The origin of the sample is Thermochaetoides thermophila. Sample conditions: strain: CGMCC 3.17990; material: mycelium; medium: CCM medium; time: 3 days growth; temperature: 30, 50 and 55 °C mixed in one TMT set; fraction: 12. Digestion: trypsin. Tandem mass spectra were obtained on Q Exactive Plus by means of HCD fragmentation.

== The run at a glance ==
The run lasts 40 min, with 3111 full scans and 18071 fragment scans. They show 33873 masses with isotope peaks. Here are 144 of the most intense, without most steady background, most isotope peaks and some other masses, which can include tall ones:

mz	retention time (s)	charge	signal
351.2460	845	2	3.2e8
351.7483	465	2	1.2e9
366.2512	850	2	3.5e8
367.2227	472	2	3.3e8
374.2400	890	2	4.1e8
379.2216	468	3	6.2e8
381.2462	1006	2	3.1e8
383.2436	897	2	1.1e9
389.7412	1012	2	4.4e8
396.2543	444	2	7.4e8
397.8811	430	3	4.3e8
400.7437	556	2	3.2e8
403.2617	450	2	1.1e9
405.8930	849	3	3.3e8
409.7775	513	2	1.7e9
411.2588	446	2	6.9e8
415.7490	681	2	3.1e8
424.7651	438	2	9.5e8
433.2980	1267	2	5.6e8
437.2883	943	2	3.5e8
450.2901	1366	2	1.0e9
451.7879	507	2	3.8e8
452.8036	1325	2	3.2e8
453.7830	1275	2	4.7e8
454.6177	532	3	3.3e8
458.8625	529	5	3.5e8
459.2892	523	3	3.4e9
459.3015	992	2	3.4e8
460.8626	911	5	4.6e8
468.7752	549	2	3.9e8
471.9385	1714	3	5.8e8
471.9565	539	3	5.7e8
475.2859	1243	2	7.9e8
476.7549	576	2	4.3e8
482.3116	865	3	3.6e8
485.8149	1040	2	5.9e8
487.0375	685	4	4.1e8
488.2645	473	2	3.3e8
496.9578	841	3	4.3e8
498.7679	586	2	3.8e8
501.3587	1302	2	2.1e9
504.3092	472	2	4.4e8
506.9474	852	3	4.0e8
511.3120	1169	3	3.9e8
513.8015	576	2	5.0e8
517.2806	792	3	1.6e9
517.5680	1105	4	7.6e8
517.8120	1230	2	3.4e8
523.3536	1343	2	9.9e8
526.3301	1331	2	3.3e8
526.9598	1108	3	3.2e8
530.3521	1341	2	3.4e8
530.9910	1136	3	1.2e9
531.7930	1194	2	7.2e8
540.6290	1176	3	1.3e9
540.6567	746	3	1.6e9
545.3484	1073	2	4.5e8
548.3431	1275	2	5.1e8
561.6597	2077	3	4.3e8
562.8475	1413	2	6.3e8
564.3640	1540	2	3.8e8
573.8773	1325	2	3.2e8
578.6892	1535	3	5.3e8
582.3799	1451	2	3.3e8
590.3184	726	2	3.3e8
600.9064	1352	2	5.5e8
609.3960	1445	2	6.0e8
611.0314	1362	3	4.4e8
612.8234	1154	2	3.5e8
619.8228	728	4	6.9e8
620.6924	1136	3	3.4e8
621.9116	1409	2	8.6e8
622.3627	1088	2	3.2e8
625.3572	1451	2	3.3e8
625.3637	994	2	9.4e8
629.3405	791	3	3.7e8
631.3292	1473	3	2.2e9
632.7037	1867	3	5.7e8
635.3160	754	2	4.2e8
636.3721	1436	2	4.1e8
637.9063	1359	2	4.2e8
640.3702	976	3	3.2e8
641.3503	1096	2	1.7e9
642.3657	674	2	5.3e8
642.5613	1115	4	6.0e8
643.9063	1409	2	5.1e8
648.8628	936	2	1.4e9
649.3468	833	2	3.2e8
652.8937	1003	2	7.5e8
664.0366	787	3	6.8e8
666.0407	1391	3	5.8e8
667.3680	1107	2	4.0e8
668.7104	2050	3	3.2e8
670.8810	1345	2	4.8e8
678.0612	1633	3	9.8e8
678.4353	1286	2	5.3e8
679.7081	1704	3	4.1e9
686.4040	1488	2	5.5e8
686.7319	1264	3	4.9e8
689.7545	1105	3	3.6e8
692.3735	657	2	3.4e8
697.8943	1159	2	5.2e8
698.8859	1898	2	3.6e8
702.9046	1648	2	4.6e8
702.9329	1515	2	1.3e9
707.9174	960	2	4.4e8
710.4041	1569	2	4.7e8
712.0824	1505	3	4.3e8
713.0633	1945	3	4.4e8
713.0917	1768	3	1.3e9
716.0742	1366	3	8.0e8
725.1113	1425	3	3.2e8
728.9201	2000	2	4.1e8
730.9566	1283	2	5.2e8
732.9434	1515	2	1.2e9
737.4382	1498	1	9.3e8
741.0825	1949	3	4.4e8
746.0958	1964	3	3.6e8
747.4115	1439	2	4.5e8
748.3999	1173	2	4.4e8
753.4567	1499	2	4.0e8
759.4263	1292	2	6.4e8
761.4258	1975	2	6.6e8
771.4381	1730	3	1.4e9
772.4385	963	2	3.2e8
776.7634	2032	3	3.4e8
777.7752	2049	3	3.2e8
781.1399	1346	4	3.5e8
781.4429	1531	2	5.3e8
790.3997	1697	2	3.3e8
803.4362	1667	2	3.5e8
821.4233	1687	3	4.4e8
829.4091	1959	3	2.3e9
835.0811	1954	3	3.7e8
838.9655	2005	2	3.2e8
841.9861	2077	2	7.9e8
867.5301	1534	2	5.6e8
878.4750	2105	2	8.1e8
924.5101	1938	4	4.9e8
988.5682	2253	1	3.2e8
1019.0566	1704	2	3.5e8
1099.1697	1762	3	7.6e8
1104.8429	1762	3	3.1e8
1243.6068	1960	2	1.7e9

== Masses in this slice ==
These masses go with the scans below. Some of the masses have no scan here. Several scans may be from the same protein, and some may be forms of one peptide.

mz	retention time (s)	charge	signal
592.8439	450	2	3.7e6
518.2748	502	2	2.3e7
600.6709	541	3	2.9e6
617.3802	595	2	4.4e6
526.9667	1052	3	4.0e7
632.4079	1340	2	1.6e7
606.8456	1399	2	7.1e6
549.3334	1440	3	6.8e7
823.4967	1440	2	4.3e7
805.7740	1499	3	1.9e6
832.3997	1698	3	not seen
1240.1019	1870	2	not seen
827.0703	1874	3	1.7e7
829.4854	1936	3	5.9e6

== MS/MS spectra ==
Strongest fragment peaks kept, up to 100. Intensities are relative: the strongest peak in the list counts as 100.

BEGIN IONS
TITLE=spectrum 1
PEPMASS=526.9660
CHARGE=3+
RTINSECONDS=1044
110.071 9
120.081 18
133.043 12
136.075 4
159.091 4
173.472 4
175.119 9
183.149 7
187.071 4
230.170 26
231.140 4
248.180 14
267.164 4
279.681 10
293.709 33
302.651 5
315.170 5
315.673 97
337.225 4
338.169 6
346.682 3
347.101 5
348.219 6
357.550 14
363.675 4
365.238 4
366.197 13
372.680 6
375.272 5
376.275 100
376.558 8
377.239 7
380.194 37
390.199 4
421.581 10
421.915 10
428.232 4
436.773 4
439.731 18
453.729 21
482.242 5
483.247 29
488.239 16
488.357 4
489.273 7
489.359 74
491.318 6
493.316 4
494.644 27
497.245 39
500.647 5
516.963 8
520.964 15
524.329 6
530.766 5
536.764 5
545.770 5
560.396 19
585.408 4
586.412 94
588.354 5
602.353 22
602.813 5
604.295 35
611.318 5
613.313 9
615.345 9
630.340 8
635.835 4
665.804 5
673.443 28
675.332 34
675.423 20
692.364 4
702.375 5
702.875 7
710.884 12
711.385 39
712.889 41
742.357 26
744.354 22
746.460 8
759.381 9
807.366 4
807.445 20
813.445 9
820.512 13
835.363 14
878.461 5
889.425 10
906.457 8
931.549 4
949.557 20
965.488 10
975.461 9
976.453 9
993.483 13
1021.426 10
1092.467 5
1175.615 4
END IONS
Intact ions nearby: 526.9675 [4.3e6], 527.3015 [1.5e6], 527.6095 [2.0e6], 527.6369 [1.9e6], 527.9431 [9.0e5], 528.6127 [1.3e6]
Proposed peptides:
1. [+229.1629]-REDEFSPLK[+229.1629] (firm, 99%)
Protein: UDP-N-acetylglucosamine diphosphorylase (CTHT_0058610, G0SCW5, Chaetomium thermophilum)
Fragment annotation: 376.275 -> y1, 489.359 -> y2, 586.412 -> y3, 293.709 -> y3^2, 673.443 -> y4, 337.225 -> y4^2, 820.512 -> y5, 949.557 -> y6, 630.340 -> b3, 315.673 -> b3^2, 759.381 -> b4, 380.194 -> b4^2, 906.457 -> b5, 453.729 -> b5^2, 993.483 -> b6, 497.245 -> b6^2, 545.770 -> b7^2, 931.549 -> y6-H2O, 1175.615 -> y8-H2O, 613.313 -> b3-NH3, 742.357 -> b4-NH3, 889.425 -> b5-NH3, 976.453 -> b6-NH3, 488.239 -> b6-H2O^2, 536.764 -> b7-H2O^2, 878.461 -> a5, 965.488 -> a6, 520.964 -> parent-H2O^3, 120.081 -> imm. F, 230.170 -> cleaved tag

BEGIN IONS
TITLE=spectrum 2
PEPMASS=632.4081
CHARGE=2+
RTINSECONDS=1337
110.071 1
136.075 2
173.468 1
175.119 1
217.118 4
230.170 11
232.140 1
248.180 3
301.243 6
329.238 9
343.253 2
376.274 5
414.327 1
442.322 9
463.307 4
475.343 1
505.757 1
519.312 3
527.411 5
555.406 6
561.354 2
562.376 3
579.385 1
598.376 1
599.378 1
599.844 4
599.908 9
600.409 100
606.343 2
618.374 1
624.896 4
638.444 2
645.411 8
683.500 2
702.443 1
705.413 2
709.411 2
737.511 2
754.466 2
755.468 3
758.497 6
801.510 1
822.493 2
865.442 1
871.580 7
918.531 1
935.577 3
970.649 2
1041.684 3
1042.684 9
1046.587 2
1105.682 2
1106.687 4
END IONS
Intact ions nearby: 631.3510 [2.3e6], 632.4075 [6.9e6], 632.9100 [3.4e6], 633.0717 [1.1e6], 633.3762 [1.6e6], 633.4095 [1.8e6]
Proposed peptides:
1. [+229.1629]-VLIM[+15.9949]VSK[+229.1629] (firm, 99%)
Protein: Formyltetrahydrofolate deformylase-like protein (CTHT_0010500, G0S0M1, Chaetomium thermophilum)
Fragment annotation: 376.274 -> y1, 463.307 -> y2, 562.376 -> y3, 709.411 -> y4, 822.493 -> y5, 935.577 -> y6, 329.238 -> b1, 442.322 -> b2, 555.406 -> b3, 702.443 -> b4, 801.510 -> b5, 645.411 -> y4-CH4SO, 758.497 -> y5-CH4SO, 871.580 -> y6-CH4SO, 638.444 -> b4-CH4SO, 737.511 -> b5-CH4SO, 301.243 -> a1, 414.327 -> a2, 527.411 -> a3, 600.409 -> parent-CH4SO^2, 230.170 -> cleaved tag

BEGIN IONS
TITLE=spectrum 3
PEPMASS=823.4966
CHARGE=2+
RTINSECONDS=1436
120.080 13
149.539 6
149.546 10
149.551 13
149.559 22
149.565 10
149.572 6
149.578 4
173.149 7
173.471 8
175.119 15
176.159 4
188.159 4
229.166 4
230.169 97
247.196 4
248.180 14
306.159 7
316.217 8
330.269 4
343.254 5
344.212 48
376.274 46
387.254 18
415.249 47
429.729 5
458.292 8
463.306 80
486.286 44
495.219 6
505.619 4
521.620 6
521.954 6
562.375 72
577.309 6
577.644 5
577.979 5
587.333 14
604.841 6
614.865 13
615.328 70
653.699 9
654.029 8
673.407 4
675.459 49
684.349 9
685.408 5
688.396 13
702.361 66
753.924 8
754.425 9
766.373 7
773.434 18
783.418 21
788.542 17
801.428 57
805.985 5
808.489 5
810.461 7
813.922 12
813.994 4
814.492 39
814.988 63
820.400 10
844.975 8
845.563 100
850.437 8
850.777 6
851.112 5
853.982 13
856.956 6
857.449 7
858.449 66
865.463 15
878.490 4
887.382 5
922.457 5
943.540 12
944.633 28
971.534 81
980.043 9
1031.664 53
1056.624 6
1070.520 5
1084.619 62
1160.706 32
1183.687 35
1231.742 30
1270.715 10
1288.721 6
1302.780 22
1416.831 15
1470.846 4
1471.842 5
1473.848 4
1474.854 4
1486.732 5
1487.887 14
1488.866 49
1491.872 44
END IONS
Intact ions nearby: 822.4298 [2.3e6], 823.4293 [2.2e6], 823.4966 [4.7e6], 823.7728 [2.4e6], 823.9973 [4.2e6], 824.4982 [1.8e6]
Proposed peptides:
1. [+229.1629]-NAAESVGLIVSK[+229.1629] (firm, 99%)
Protein: UDP-N-acetylglucosamine diphosphorylase (CTHT_0058610, G0SCW5, Chaetomium thermophilum)
Fragment annotation: 376.274 -> y1, 463.306 -> y2, 562.375 -> y3, 675.459 -> y4, 788.542 -> y5, 845.563 -> y6, 944.633 -> y7, 1031.664 -> y8, 1160.706 -> y9, 1231.742 -> y10, 1302.780 -> y11, 344.212 -> b1, 415.249 -> b2, 486.286 -> b3, 615.328 -> b4, 702.361 -> b5, 801.428 -> b6, 858.449 -> b7, 971.534 -> b8, 1084.619 -> b9, 1183.687 -> b10, 1270.715 -> b11, 684.349 -> b5-H2O, 783.418 -> b6-H2O, 316.217 -> a1, 387.254 -> a2, 458.292 -> a3, 587.333 -> a4, 773.434 -> a6, 943.540 -> a8, 1056.624 -> a9, 814.492 -> parent-H2O^2, 814.988 -> parent-NH3^2, 230.169 -> cleaved tag

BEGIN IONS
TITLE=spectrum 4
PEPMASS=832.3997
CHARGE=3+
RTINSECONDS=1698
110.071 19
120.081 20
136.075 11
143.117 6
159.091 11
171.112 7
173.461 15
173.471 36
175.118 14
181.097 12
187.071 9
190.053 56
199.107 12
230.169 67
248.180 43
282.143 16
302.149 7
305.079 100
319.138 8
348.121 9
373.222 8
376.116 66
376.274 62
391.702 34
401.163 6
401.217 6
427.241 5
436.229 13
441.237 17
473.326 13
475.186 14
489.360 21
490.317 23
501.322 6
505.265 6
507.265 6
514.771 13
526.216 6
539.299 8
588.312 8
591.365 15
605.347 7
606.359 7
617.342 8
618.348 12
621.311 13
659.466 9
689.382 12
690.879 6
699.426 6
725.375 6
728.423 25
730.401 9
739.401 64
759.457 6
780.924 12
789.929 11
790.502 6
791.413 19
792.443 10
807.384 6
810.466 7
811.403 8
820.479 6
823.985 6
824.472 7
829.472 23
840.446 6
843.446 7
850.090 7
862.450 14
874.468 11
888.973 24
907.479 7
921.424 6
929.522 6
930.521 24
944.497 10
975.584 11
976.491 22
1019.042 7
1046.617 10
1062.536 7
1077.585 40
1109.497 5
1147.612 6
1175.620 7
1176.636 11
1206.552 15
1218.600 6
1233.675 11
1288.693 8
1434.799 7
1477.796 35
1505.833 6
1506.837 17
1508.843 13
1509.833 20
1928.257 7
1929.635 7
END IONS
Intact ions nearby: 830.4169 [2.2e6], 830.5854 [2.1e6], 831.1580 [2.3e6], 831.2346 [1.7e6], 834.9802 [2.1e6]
Proposed peptides:
1. [+42.0106]-M[+15.9949]DAVDEPTTPFGVFTTHTNK[+229.1629] (firm, 99%)
Protein: GPI inositol-deacylase winged helix domain-containing protein (CTHT_0070780, G0SFH0, Chaetomium thermophilum)
Fragment annotation: 376.274 -> y1, 490.317 -> y2, 591.365 -> y3, 728.423 -> y4, 829.472 -> y5, 930.521 -> y6, 1077.585 -> y7, 539.299 -> y7^2, 1233.675 -> y9, 617.342 -> y9^2, 690.879 -> y10^2, 1477.796 -> y11, 739.401 -> y11^2, 789.929 -> y12^2, 840.446 -> y13^2, 888.973 -> y14^2, 190.053 -> b1, 305.079 -> b2, 376.116 -> b3, 475.186 -> b4, 730.401 -> y11-H2O^2, 780.924 -> y12-H2O^2, 944.497 -> y15-H2O^2, 526.216 -> b5-CH4SO, 348.121 -> a3, 143.117 -> int(AV-CO), 171.112 -> int(AV), 181.097 -> int(PT-H2O), 187.071 -> int(DA), 199.107 -> int(PT), 302.149 -> int(PFG), 401.163 -> int(DAVD), 401.217 -> int(PFGV), 110.071 -> imm. H, 120.081 -> imm. F, 230.169 -> cleaved tag

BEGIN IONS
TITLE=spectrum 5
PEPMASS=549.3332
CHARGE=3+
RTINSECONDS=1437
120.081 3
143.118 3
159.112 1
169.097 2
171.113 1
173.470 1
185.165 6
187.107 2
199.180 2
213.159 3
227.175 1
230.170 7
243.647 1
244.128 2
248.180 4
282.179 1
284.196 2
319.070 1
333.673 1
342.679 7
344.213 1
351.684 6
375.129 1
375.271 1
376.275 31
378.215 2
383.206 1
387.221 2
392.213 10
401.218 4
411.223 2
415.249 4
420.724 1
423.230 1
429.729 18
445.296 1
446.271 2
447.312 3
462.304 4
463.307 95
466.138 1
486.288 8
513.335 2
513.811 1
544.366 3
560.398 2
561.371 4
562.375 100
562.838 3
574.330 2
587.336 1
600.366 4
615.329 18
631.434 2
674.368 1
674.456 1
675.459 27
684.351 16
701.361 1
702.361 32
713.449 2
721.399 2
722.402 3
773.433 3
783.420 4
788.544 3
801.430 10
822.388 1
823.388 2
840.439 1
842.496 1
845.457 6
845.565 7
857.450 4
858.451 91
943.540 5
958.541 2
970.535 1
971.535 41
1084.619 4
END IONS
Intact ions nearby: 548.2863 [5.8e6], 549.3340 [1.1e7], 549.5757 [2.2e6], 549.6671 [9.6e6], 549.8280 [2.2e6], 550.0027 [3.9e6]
The same neutral mass as scan 3, in a different charge state and at about the same time. Recurring here: that scan's b8, b9, y1, y2, y3, y4, y5 and y6.
Proposed peptides:
1. [+229.1629]-NAAESVGLIVSK[+229.1629] (firm, 99%)
Protein: UDP-N-acetylglucosamine diphosphorylase (CTHT_0058610, G0SCW5, Chaetomium thermophilum)
Fragment annotation: 376.275 -> y1, 463.307 -> y2, 562.375 -> y3, 675.459 -> y4, 788.544 -> y5, 845.565 -> y6, 344.213 -> b1, 415.249 -> b2, 486.288 -> b3, 615.329 -> b4, 702.361 -> b5, 801.430 -> b6, 858.451 -> b7, 971.535 -> b8, 1084.619 -> b9, 445.296 -> y2-H2O, 544.366 -> y3-H2O, 684.351 -> b5-H2O, 783.420 -> b6-H2O, 840.439 -> b7-H2O, 587.336 -> a4, 674.368 -> a5, 773.433 -> a6, 943.540 -> a8, 143.118 -> int(GL-CO), 159.112 -> int(SV-CO), 169.097 -> int(SV-H2O), 171.113 -> int(GL), 185.165 -> int(IV-CO), 187.107 -> int(SV), 199.180 -> int(LI-CO), 213.159 -> int(IV), 227.175 -> int(LI), 244.128 -> int(SVG), 284.196 -> int(GLI), 230.170 -> cleaved tag

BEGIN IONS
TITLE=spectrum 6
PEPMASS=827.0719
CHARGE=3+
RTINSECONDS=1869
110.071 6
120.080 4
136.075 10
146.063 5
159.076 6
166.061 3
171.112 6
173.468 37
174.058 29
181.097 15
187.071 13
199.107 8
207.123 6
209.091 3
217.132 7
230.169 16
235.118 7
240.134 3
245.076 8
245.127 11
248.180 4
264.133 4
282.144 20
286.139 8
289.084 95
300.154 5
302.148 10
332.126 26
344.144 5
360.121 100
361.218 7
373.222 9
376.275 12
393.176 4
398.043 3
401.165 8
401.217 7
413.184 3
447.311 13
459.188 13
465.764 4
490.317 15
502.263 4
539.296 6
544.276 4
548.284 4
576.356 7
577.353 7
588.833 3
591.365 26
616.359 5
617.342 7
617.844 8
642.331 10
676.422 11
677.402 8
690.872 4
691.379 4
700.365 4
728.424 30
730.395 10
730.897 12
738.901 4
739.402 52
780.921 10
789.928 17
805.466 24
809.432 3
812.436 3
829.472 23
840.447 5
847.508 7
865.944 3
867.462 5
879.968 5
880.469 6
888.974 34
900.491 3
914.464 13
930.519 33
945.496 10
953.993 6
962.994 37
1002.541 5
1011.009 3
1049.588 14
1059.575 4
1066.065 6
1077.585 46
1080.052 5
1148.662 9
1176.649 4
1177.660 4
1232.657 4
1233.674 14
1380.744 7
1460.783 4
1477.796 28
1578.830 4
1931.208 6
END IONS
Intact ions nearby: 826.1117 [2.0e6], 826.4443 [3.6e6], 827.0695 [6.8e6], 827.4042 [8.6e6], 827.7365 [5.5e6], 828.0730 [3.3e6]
Compared with scan 4, this peptide measures about 15.98 Da lighter. The peaks in common include scan 4's y9, y9^2, y10^2, y11, y11^2, y12^2, y13^2 and y14^2.
Proposed peptides:
1. [+42.0106]-MDAVDEPTTPFGVFTTHTNK[+229.1629] (firm, 99%)
Protein: GPI inositol-deacylase winged helix domain-containing protein (CTHT_0070780, G0SFH0, Chaetomium thermophilum)
Fragment annotation: 376.275 -> y1, 490.317 -> y2, 591.365 -> y3, 728.424 -> y4, 829.472 -> y5, 930.519 -> y6, 465.764 -> y6^2, 1077.585 -> y7, 539.296 -> y7^2, 1176.649 -> y8, 588.833 -> y8^2, 1233.674 -> y9, 617.342 -> y9^2, 1380.744 -> y10, 690.872 -> y10^2, 1477.796 -> y11, 739.402 -> y11^2, 1578.830 -> y12, 789.928 -> y12^2, 840.447 -> y13^2, 888.974 -> y14^2, 1011.009 -> y16^2, 174.058 -> b1, 289.084 -> b2, 360.121 -> b3, 459.188 -> b4, 1059.575 -> y7-H2O, 730.395 -> y11-H2O^2, 780.921 -> y12-H2O^2, 879.968 -> y14-H2O^2, 880.469 -> y14-NH3^2, 146.063 -> a1, 332.126 -> a3, 159.076 -> int(DA-CO), 171.112 -> int(AV), 181.097 -> int(PT-H2O), 187.071 -> int(DA), 199.107 -> int(PT), 217.132 -> int(PF-CO), 245.076 -> int(DE), 245.127 -> int(PF), 282.144 -> int(PTT-H2O), 286.139 -> int(DAV), 300.154 -> int(PTT), 302.148 -> int(PFG), 344.144 -> int(VDE), 401.165 -> int(DAVD), 401.217 -> int(PFGV), 544.276 -> int(PTTPF), 548.284 -> int(PFGVF), 110.071 -> imm. H, 120.080 -> imm. F, 230.169 -> cleaved tag, 617.844 -> y9^2 13C, 691.379 -> y10^2 13C, 730.897 -> y11-H2O^2 13C, 1177.660 -> y8 13C

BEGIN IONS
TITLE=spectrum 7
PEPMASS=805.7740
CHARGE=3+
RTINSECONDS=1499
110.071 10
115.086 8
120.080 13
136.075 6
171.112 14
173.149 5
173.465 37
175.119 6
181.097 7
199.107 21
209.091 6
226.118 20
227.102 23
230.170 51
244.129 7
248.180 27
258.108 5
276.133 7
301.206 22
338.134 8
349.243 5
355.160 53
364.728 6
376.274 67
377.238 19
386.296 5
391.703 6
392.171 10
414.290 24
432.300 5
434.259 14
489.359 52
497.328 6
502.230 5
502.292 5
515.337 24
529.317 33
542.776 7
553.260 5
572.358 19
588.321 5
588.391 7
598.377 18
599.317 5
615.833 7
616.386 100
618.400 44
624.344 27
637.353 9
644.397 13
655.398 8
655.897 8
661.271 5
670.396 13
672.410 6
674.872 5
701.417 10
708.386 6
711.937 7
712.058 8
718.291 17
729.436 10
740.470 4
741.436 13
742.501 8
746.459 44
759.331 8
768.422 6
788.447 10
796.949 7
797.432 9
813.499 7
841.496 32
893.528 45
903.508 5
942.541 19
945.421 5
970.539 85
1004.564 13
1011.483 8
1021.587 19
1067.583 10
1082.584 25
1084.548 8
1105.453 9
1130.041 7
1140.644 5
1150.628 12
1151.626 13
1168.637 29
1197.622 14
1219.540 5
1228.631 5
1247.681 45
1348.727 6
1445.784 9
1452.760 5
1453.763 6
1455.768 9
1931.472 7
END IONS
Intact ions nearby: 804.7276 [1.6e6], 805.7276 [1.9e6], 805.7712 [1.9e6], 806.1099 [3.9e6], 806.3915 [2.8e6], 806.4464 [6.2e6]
Proposed peptides:
1. [+229.1629]-AITTPQEPTPEQFQELK[+229.1629] (firm, 99%)
Protein: UDP-N-acetylglucosamine diphosphorylase (CTHT_0058610, G0SCW5, Chaetomium thermophilum)
Fragment annotation: 376.274 -> y1, 489.359 -> y2, 618.400 -> y3, 746.459 -> y4, 893.528 -> y5, 1021.587 -> y6, 1150.628 -> y7, 1247.681 -> y8, 624.344 -> y8^2, 1348.727 -> y9, 674.872 -> y9^2, 1445.784 -> y10, 301.206 -> b1, 414.290 -> b2, 515.337 -> b3, 616.386 -> b4, 841.496 -> b6, 970.539 -> b7, 1067.583 -> b8, 1168.637 -> b9, 729.436 -> y4-NH3, 364.728 -> y4-H2O^2, 1004.564 -> y6-NH3, 502.292 -> y6-H2O^2, 615.833 -> y8-NH3^2, 497.328 -> b3-H2O, 598.377 -> b4-H2O, 386.296 -> a2, 588.391 -> a4, 813.499 -> a6, 942.541 -> a7, 1140.644 -> a9, 171.112 -> int(TP-CO), 181.097 -> int(TP-H2O), 199.107 -> int(TP), 209.091 -> int(EP-H2O), 226.118 -> int(PQ), 227.102 -> int(EP), 258.108 -> int(QE), 276.133 -> int(QF), 355.160 -> int(PQE), 502.230 -> int(PEQF), 553.260 -> int(PQEPT), 759.331 -> int(PEQFQE), 120.080 -> imm. F, 230.170 -> cleaved tag, 1151.626 -> y7 13C

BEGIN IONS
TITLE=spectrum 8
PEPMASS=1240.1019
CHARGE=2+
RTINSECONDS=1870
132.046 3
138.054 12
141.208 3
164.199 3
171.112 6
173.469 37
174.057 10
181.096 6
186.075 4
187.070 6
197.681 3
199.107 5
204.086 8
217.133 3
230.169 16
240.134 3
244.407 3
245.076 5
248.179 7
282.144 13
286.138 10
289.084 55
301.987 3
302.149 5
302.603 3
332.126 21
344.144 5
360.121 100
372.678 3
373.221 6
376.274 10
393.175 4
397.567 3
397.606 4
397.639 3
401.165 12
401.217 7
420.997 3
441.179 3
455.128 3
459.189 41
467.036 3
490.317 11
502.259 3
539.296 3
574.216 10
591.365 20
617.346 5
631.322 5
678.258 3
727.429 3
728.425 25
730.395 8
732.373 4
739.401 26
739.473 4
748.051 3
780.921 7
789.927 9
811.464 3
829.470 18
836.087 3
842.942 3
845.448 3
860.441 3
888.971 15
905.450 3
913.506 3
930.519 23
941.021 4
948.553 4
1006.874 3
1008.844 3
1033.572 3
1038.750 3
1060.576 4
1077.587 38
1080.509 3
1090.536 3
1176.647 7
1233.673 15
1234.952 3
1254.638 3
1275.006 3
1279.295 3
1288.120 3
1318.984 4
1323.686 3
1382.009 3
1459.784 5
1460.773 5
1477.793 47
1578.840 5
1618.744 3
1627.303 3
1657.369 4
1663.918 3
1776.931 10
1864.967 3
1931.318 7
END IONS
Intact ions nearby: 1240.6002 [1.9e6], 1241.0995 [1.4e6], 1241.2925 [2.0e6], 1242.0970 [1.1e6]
Same neutral mass as scan 6, at another charge and at about the same time. Recurring here: scan 6's y7, y8, y9, y11, y11^2, y12, y12^2 and y14^2.
Proposed peptides:
1. [+42.0106]-MDAVDEPTTPFGVFTTHTNK[+229.1629] (firm, 99%)
Protein: GPI inositol-deacylase winged helix domain-containing protein (CTHT_0070780, G0SFH0, Chaetomium thermophilum)
Fragment annotation: 376.274 -> y1, 490.317 -> y2, 591.365 -> y3, 728.425 -> y4, 829.470 -> y5, 930.519 -> y6, 1077.587 -> y7, 1176.647 -> y8, 1233.673 -> y9, 1477.793 -> y11, 739.401 -> y11^2, 1578.840 -> y12, 789.927 -> y12^2, 1776.931 -> y14, 888.971 -> y14^2, 174.057 -> b1, 289.084 -> b2, 360.121 -> b3, 459.189 -> b4, 574.216 -> b5, 811.464 -> y5-H2O, 1459.784 -> y11-H2O, 1460.773 -> y11-NH3, 730.395 -> y11-H2O^2, 780.921 -> y12-H2O^2, 441.179 -> b4-H2O, 332.126 -> a3, 171.112 -> int(AV), 181.096 -> int(PT-H2O), 187.070 -> int(DA), 199.107 -> int(PT), 245.076 -> int(DE), 286.138 -> int(DAV), 302.149 -> int(PFG), 344.144 -> int(VDE), 401.165 -> int(DAVD), 401.217 -> int(PFGV), 230.169 -> cleaved tag

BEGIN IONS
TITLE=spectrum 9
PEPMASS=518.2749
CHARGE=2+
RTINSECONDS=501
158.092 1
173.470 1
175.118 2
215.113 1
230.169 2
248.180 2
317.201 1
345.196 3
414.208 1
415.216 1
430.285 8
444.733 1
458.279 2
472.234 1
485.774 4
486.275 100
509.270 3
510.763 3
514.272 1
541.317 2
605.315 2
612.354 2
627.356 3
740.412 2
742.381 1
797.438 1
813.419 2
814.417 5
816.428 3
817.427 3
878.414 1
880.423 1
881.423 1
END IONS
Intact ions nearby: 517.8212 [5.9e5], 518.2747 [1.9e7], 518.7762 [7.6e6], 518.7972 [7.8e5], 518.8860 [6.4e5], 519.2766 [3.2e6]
Proposed peptides:
1. [+229.1629]-DIM[+15.9949]AQGR (good, 90%)
Protein: UDP-N-acetylglucosamine diphosphorylase (CTHT_0058610, G0SCW5, Chaetomium thermophilum)
Fragment annotation: 175.118 -> y1, 345.196 -> b1, 458.279 -> b2, 605.315 -> b3, 158.092 -> y1-NH3, 215.113 -> y2-NH3, 414.208 -> y4-NH3, 514.272 -> y5-CH4SO, 627.356 -> y6-CH4SO, 541.317 -> b3-CH4SO, 612.354 -> b4-CH4SO, 740.412 -> b5-CH4SO, 797.438 -> b6-CH4SO, 317.201 -> a1, 430.285 -> a2, 486.275 -> parent-CH4SO^2, 509.270 -> parent-H2O^2, 230.169 -> cleaved tag

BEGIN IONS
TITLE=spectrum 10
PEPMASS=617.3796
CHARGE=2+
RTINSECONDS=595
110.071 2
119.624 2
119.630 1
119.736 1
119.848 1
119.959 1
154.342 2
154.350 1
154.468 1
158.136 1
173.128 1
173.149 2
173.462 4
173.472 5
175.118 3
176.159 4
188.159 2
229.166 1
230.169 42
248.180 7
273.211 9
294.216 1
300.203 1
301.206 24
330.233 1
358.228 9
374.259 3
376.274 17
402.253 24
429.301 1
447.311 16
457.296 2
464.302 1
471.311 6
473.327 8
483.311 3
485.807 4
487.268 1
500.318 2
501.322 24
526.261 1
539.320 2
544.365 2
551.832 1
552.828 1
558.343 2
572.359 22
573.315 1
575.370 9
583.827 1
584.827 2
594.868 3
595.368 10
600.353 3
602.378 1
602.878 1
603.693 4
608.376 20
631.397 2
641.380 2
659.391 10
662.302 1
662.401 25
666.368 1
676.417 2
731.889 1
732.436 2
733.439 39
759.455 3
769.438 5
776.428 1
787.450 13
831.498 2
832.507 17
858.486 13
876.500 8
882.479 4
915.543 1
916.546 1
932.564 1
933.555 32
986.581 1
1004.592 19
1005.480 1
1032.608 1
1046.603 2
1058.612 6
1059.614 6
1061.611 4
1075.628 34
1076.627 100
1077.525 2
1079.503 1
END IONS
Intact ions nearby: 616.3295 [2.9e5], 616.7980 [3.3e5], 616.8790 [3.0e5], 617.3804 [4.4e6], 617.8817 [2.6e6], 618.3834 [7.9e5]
Proposed peptides:
1. [+229.1629]-ATVASQAK[+229.1629] (firm, 99%)
Protein: TUG ubiquitin-like domain-containing protein (CTHT_0054180, G0SBN2, Chaetomium thermophilum)
Fragment annotation: 376.274 -> y1, 447.311 -> y2, 575.370 -> y3, 662.401 -> y4, 733.439 -> y5, 832.507 -> y6, 933.555 -> y7, 301.206 -> b1, 402.253 -> b2, 501.322 -> b3, 572.359 -> b4, 659.391 -> b5, 787.450 -> b6, 858.486 -> b7, 429.301 -> y2-H2O, 558.343 -> y3-NH3, 915.543 -> y7-H2O, 483.311 -> b3-H2O, 641.380 -> b5-H2O, 769.438 -> b6-H2O, 273.211 -> a1, 374.259 -> a2, 473.327 -> a3, 544.365 -> a4, 631.397 -> a5, 759.455 -> a6, 608.376 -> parent-H2O^2, 230.169 -> cleaved tag

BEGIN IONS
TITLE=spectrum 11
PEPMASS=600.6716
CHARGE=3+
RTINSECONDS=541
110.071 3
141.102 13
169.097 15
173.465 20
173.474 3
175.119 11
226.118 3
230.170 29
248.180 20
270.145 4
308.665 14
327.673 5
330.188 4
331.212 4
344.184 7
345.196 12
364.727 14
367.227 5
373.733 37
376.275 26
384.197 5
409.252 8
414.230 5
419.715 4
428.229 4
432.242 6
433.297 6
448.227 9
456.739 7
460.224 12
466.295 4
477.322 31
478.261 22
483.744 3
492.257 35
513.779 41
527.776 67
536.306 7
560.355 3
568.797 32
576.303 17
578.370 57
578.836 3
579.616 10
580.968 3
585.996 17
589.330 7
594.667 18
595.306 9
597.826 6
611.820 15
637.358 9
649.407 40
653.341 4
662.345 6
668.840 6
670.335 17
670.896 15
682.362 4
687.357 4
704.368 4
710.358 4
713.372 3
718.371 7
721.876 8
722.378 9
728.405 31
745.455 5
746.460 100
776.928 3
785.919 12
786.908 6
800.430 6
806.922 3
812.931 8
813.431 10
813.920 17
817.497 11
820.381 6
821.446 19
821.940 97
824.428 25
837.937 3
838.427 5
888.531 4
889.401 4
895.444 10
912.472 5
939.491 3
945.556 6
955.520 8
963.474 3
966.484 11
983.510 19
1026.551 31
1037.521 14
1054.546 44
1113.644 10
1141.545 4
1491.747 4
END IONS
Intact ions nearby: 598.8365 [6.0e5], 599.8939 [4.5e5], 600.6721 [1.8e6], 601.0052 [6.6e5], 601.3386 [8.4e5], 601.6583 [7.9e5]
Proposed peptides:
1. [+229.1629]-DDRAPAGAAPATTK[+229.1629] (firm, 99%)
Protein: Arginase (CTHT_0049080, G0SB67, Chaetomium thermophilum)
Fragment annotation: 376.275 -> y1, 477.322 -> y2, 578.370 -> y3, 649.407 -> y4, 746.460 -> y5, 373.733 -> y5^2, 817.497 -> y6, 409.252 -> y6^2, 888.531 -> y7, 945.556 -> y8, 1113.644 -> y10, 670.896 -> y12^2, 728.405 -> y13^2, 345.196 -> b1, 460.224 -> b2, 308.665 -> b3^2, 687.357 -> b4, 344.184 -> b4^2, 428.229 -> b6^2, 912.472 -> b7, 456.739 -> b7^2, 983.510 -> b8, 492.257 -> b8^2, 1054.546 -> b9, 527.776 -> b9^2, 576.303 -> b10^2, 611.820 -> b11^2, 662.345 -> b12^2, 560.355 -> y3-H2O, 364.727 -> y5-H2O^2, 670.335 -> b4-NH3, 384.197 -> b5-NH3^2, 838.427 -> b6-NH3, 419.715 -> b6-NH3^2, 895.444 -> b7-NH3, 448.227 -> b7-NH3^2, 966.484 -> b8-NH3, 483.744 -> b8-NH3^2, 1037.521 -> b9-NH3, 653.341 -> b12-H2O^2, 955.520 -> a8, 1026.551 -> a9, 594.667 -> parent-H2O^3, 141.102 -> int(AP-CO), 169.097 -> int(AP), 226.118 -> int(PAG), 270.145 -> int(PAT), 230.170 -> cleaved tag

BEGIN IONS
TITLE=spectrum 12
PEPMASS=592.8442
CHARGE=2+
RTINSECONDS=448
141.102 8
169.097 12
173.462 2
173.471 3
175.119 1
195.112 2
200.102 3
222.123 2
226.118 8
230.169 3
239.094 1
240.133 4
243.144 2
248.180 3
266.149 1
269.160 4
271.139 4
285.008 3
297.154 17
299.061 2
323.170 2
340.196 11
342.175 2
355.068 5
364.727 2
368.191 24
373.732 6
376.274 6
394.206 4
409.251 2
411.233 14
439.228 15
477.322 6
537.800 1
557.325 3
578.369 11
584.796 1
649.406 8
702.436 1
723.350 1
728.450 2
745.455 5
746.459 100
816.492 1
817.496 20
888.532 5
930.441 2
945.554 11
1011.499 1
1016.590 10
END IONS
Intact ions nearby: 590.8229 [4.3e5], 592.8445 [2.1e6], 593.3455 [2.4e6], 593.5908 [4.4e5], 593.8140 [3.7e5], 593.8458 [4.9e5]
Against scan 11, the neutral mass is about 615.32 Da lighter. The peaks in common include that scan's y3, y4, y5, y5^2, y6, y6^2, y7 and y8. Moved by the same mass: scan 11's b7 to 297.154 (b4 here), b8 to 368.191 (b5 here), b9 to 439.228 (b6 here).
Proposed peptides:
1. APAGAAPATTK[+229.1629] (firm, 99%)
Protein: Arginase (CTHT_0049080, G0SB67, Chaetomium thermophilum)
Fragment annotation: 376.274 -> y1, 477.322 -> y2, 578.369 -> y3, 649.406 -> y4, 746.459 -> y5, 373.732 -> y5^2, 817.496 -> y6, 409.251 -> y6^2, 888.532 -> y7, 945.554 -> y8, 1016.590 -> y9, 557.325 -> y10^2, 169.097 -> b2, 240.133 -> b3, 297.154 -> b4, 368.191 -> b5, 439.228 -> b6, 728.450 -> y5-H2O, 364.727 -> y5-H2O^2, 222.123 -> b3-H2O, 141.102 -> a2, 269.160 -> a4, 340.196 -> a5, 411.233 -> a6, 200.102 -> int(AGA), 226.118 -> int(PAG), 271.139 -> int(AGAA), 230.169 -> cleaved tag

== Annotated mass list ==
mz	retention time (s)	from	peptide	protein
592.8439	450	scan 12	APAGAAPATTK[+229.1629]	Arginase (G0SB67)
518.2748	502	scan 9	[+229.1629]-DIM[+15.9949]AQGR	UDP-N-acetylglucosamine diphosphorylase (G0SCW5)
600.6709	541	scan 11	[+229.1629]-DDRAPAGAAPATTK[+229.1629]	Arginase (G0SB67)
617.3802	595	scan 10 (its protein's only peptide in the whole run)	[+229.1629]-ATVASQAK[+229.1629]	TUG ubiquitin-like domain-containing protein (G0SBN2) (rests on one peptide)
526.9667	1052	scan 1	[+229.1629]-REDEFSPLK[+229.1629]	UDP-N-acetylglucosamine diphosphorylase (G0SCW5)
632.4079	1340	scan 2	[+229.1629]-VLIM[+15.9949]VSK[+229.1629]	Formyltetrahydrofolate deformylase-like protein (G0S0M1)
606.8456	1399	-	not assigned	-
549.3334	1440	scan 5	[+229.1629]-NAAESVGLIVSK[+229.1629]	UDP-N-acetylglucosamine diphosphorylase (G0SCW5)
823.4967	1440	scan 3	[+229.1629]-NAAESVGLIVSK[+229.1629]	UDP-N-acetylglucosamine diphosphorylase (G0SCW5)
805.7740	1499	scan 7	[+229.1629]-AITTPQEPTPEQFQELK[+229.1629]	UDP-N-acetylglucosamine diphosphorylase (G0SCW5)
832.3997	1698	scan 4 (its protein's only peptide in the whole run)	[+42.0106]-M[+15.9949]DAVDEPTTPFGVFTTHTNK[+229.1629]	GPI inositol-deacylase winged helix domain-containing protein (G0SFH0) (rests on one peptide)
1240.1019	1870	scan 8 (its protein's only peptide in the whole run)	[+42.0106]-MDAVDEPTTPFGVFTTHTNK[+229.1629]	GPI inositol-deacylase winged helix domain-containing protein (G0SFH0) (rests on one peptide)
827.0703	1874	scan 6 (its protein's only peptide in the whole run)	[+42.0106]-MDAVDEPTTPFGVFTTHTNK[+229.1629]	GPI inositol-deacylase winged helix domain-containing protein (G0SFH0) (rests on one peptide)
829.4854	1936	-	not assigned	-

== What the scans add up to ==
- Scans 1, 3, 5, 7 and 9: 4 peptides of UDP-N-acetylglucosamine diphosphorylase (CTHT_0058610, G0SCW5, Chaetomium thermophilum). These scans cover residues 2-18, 292-303, 411-419 and 435-441 of its 486 residues.
- Scans 11 and 12: 2 peptides of Arginase (CTHT_0049080, G0SB67, Chaetomium thermophilum). These scans cover residues 7-20 of its 609 residues.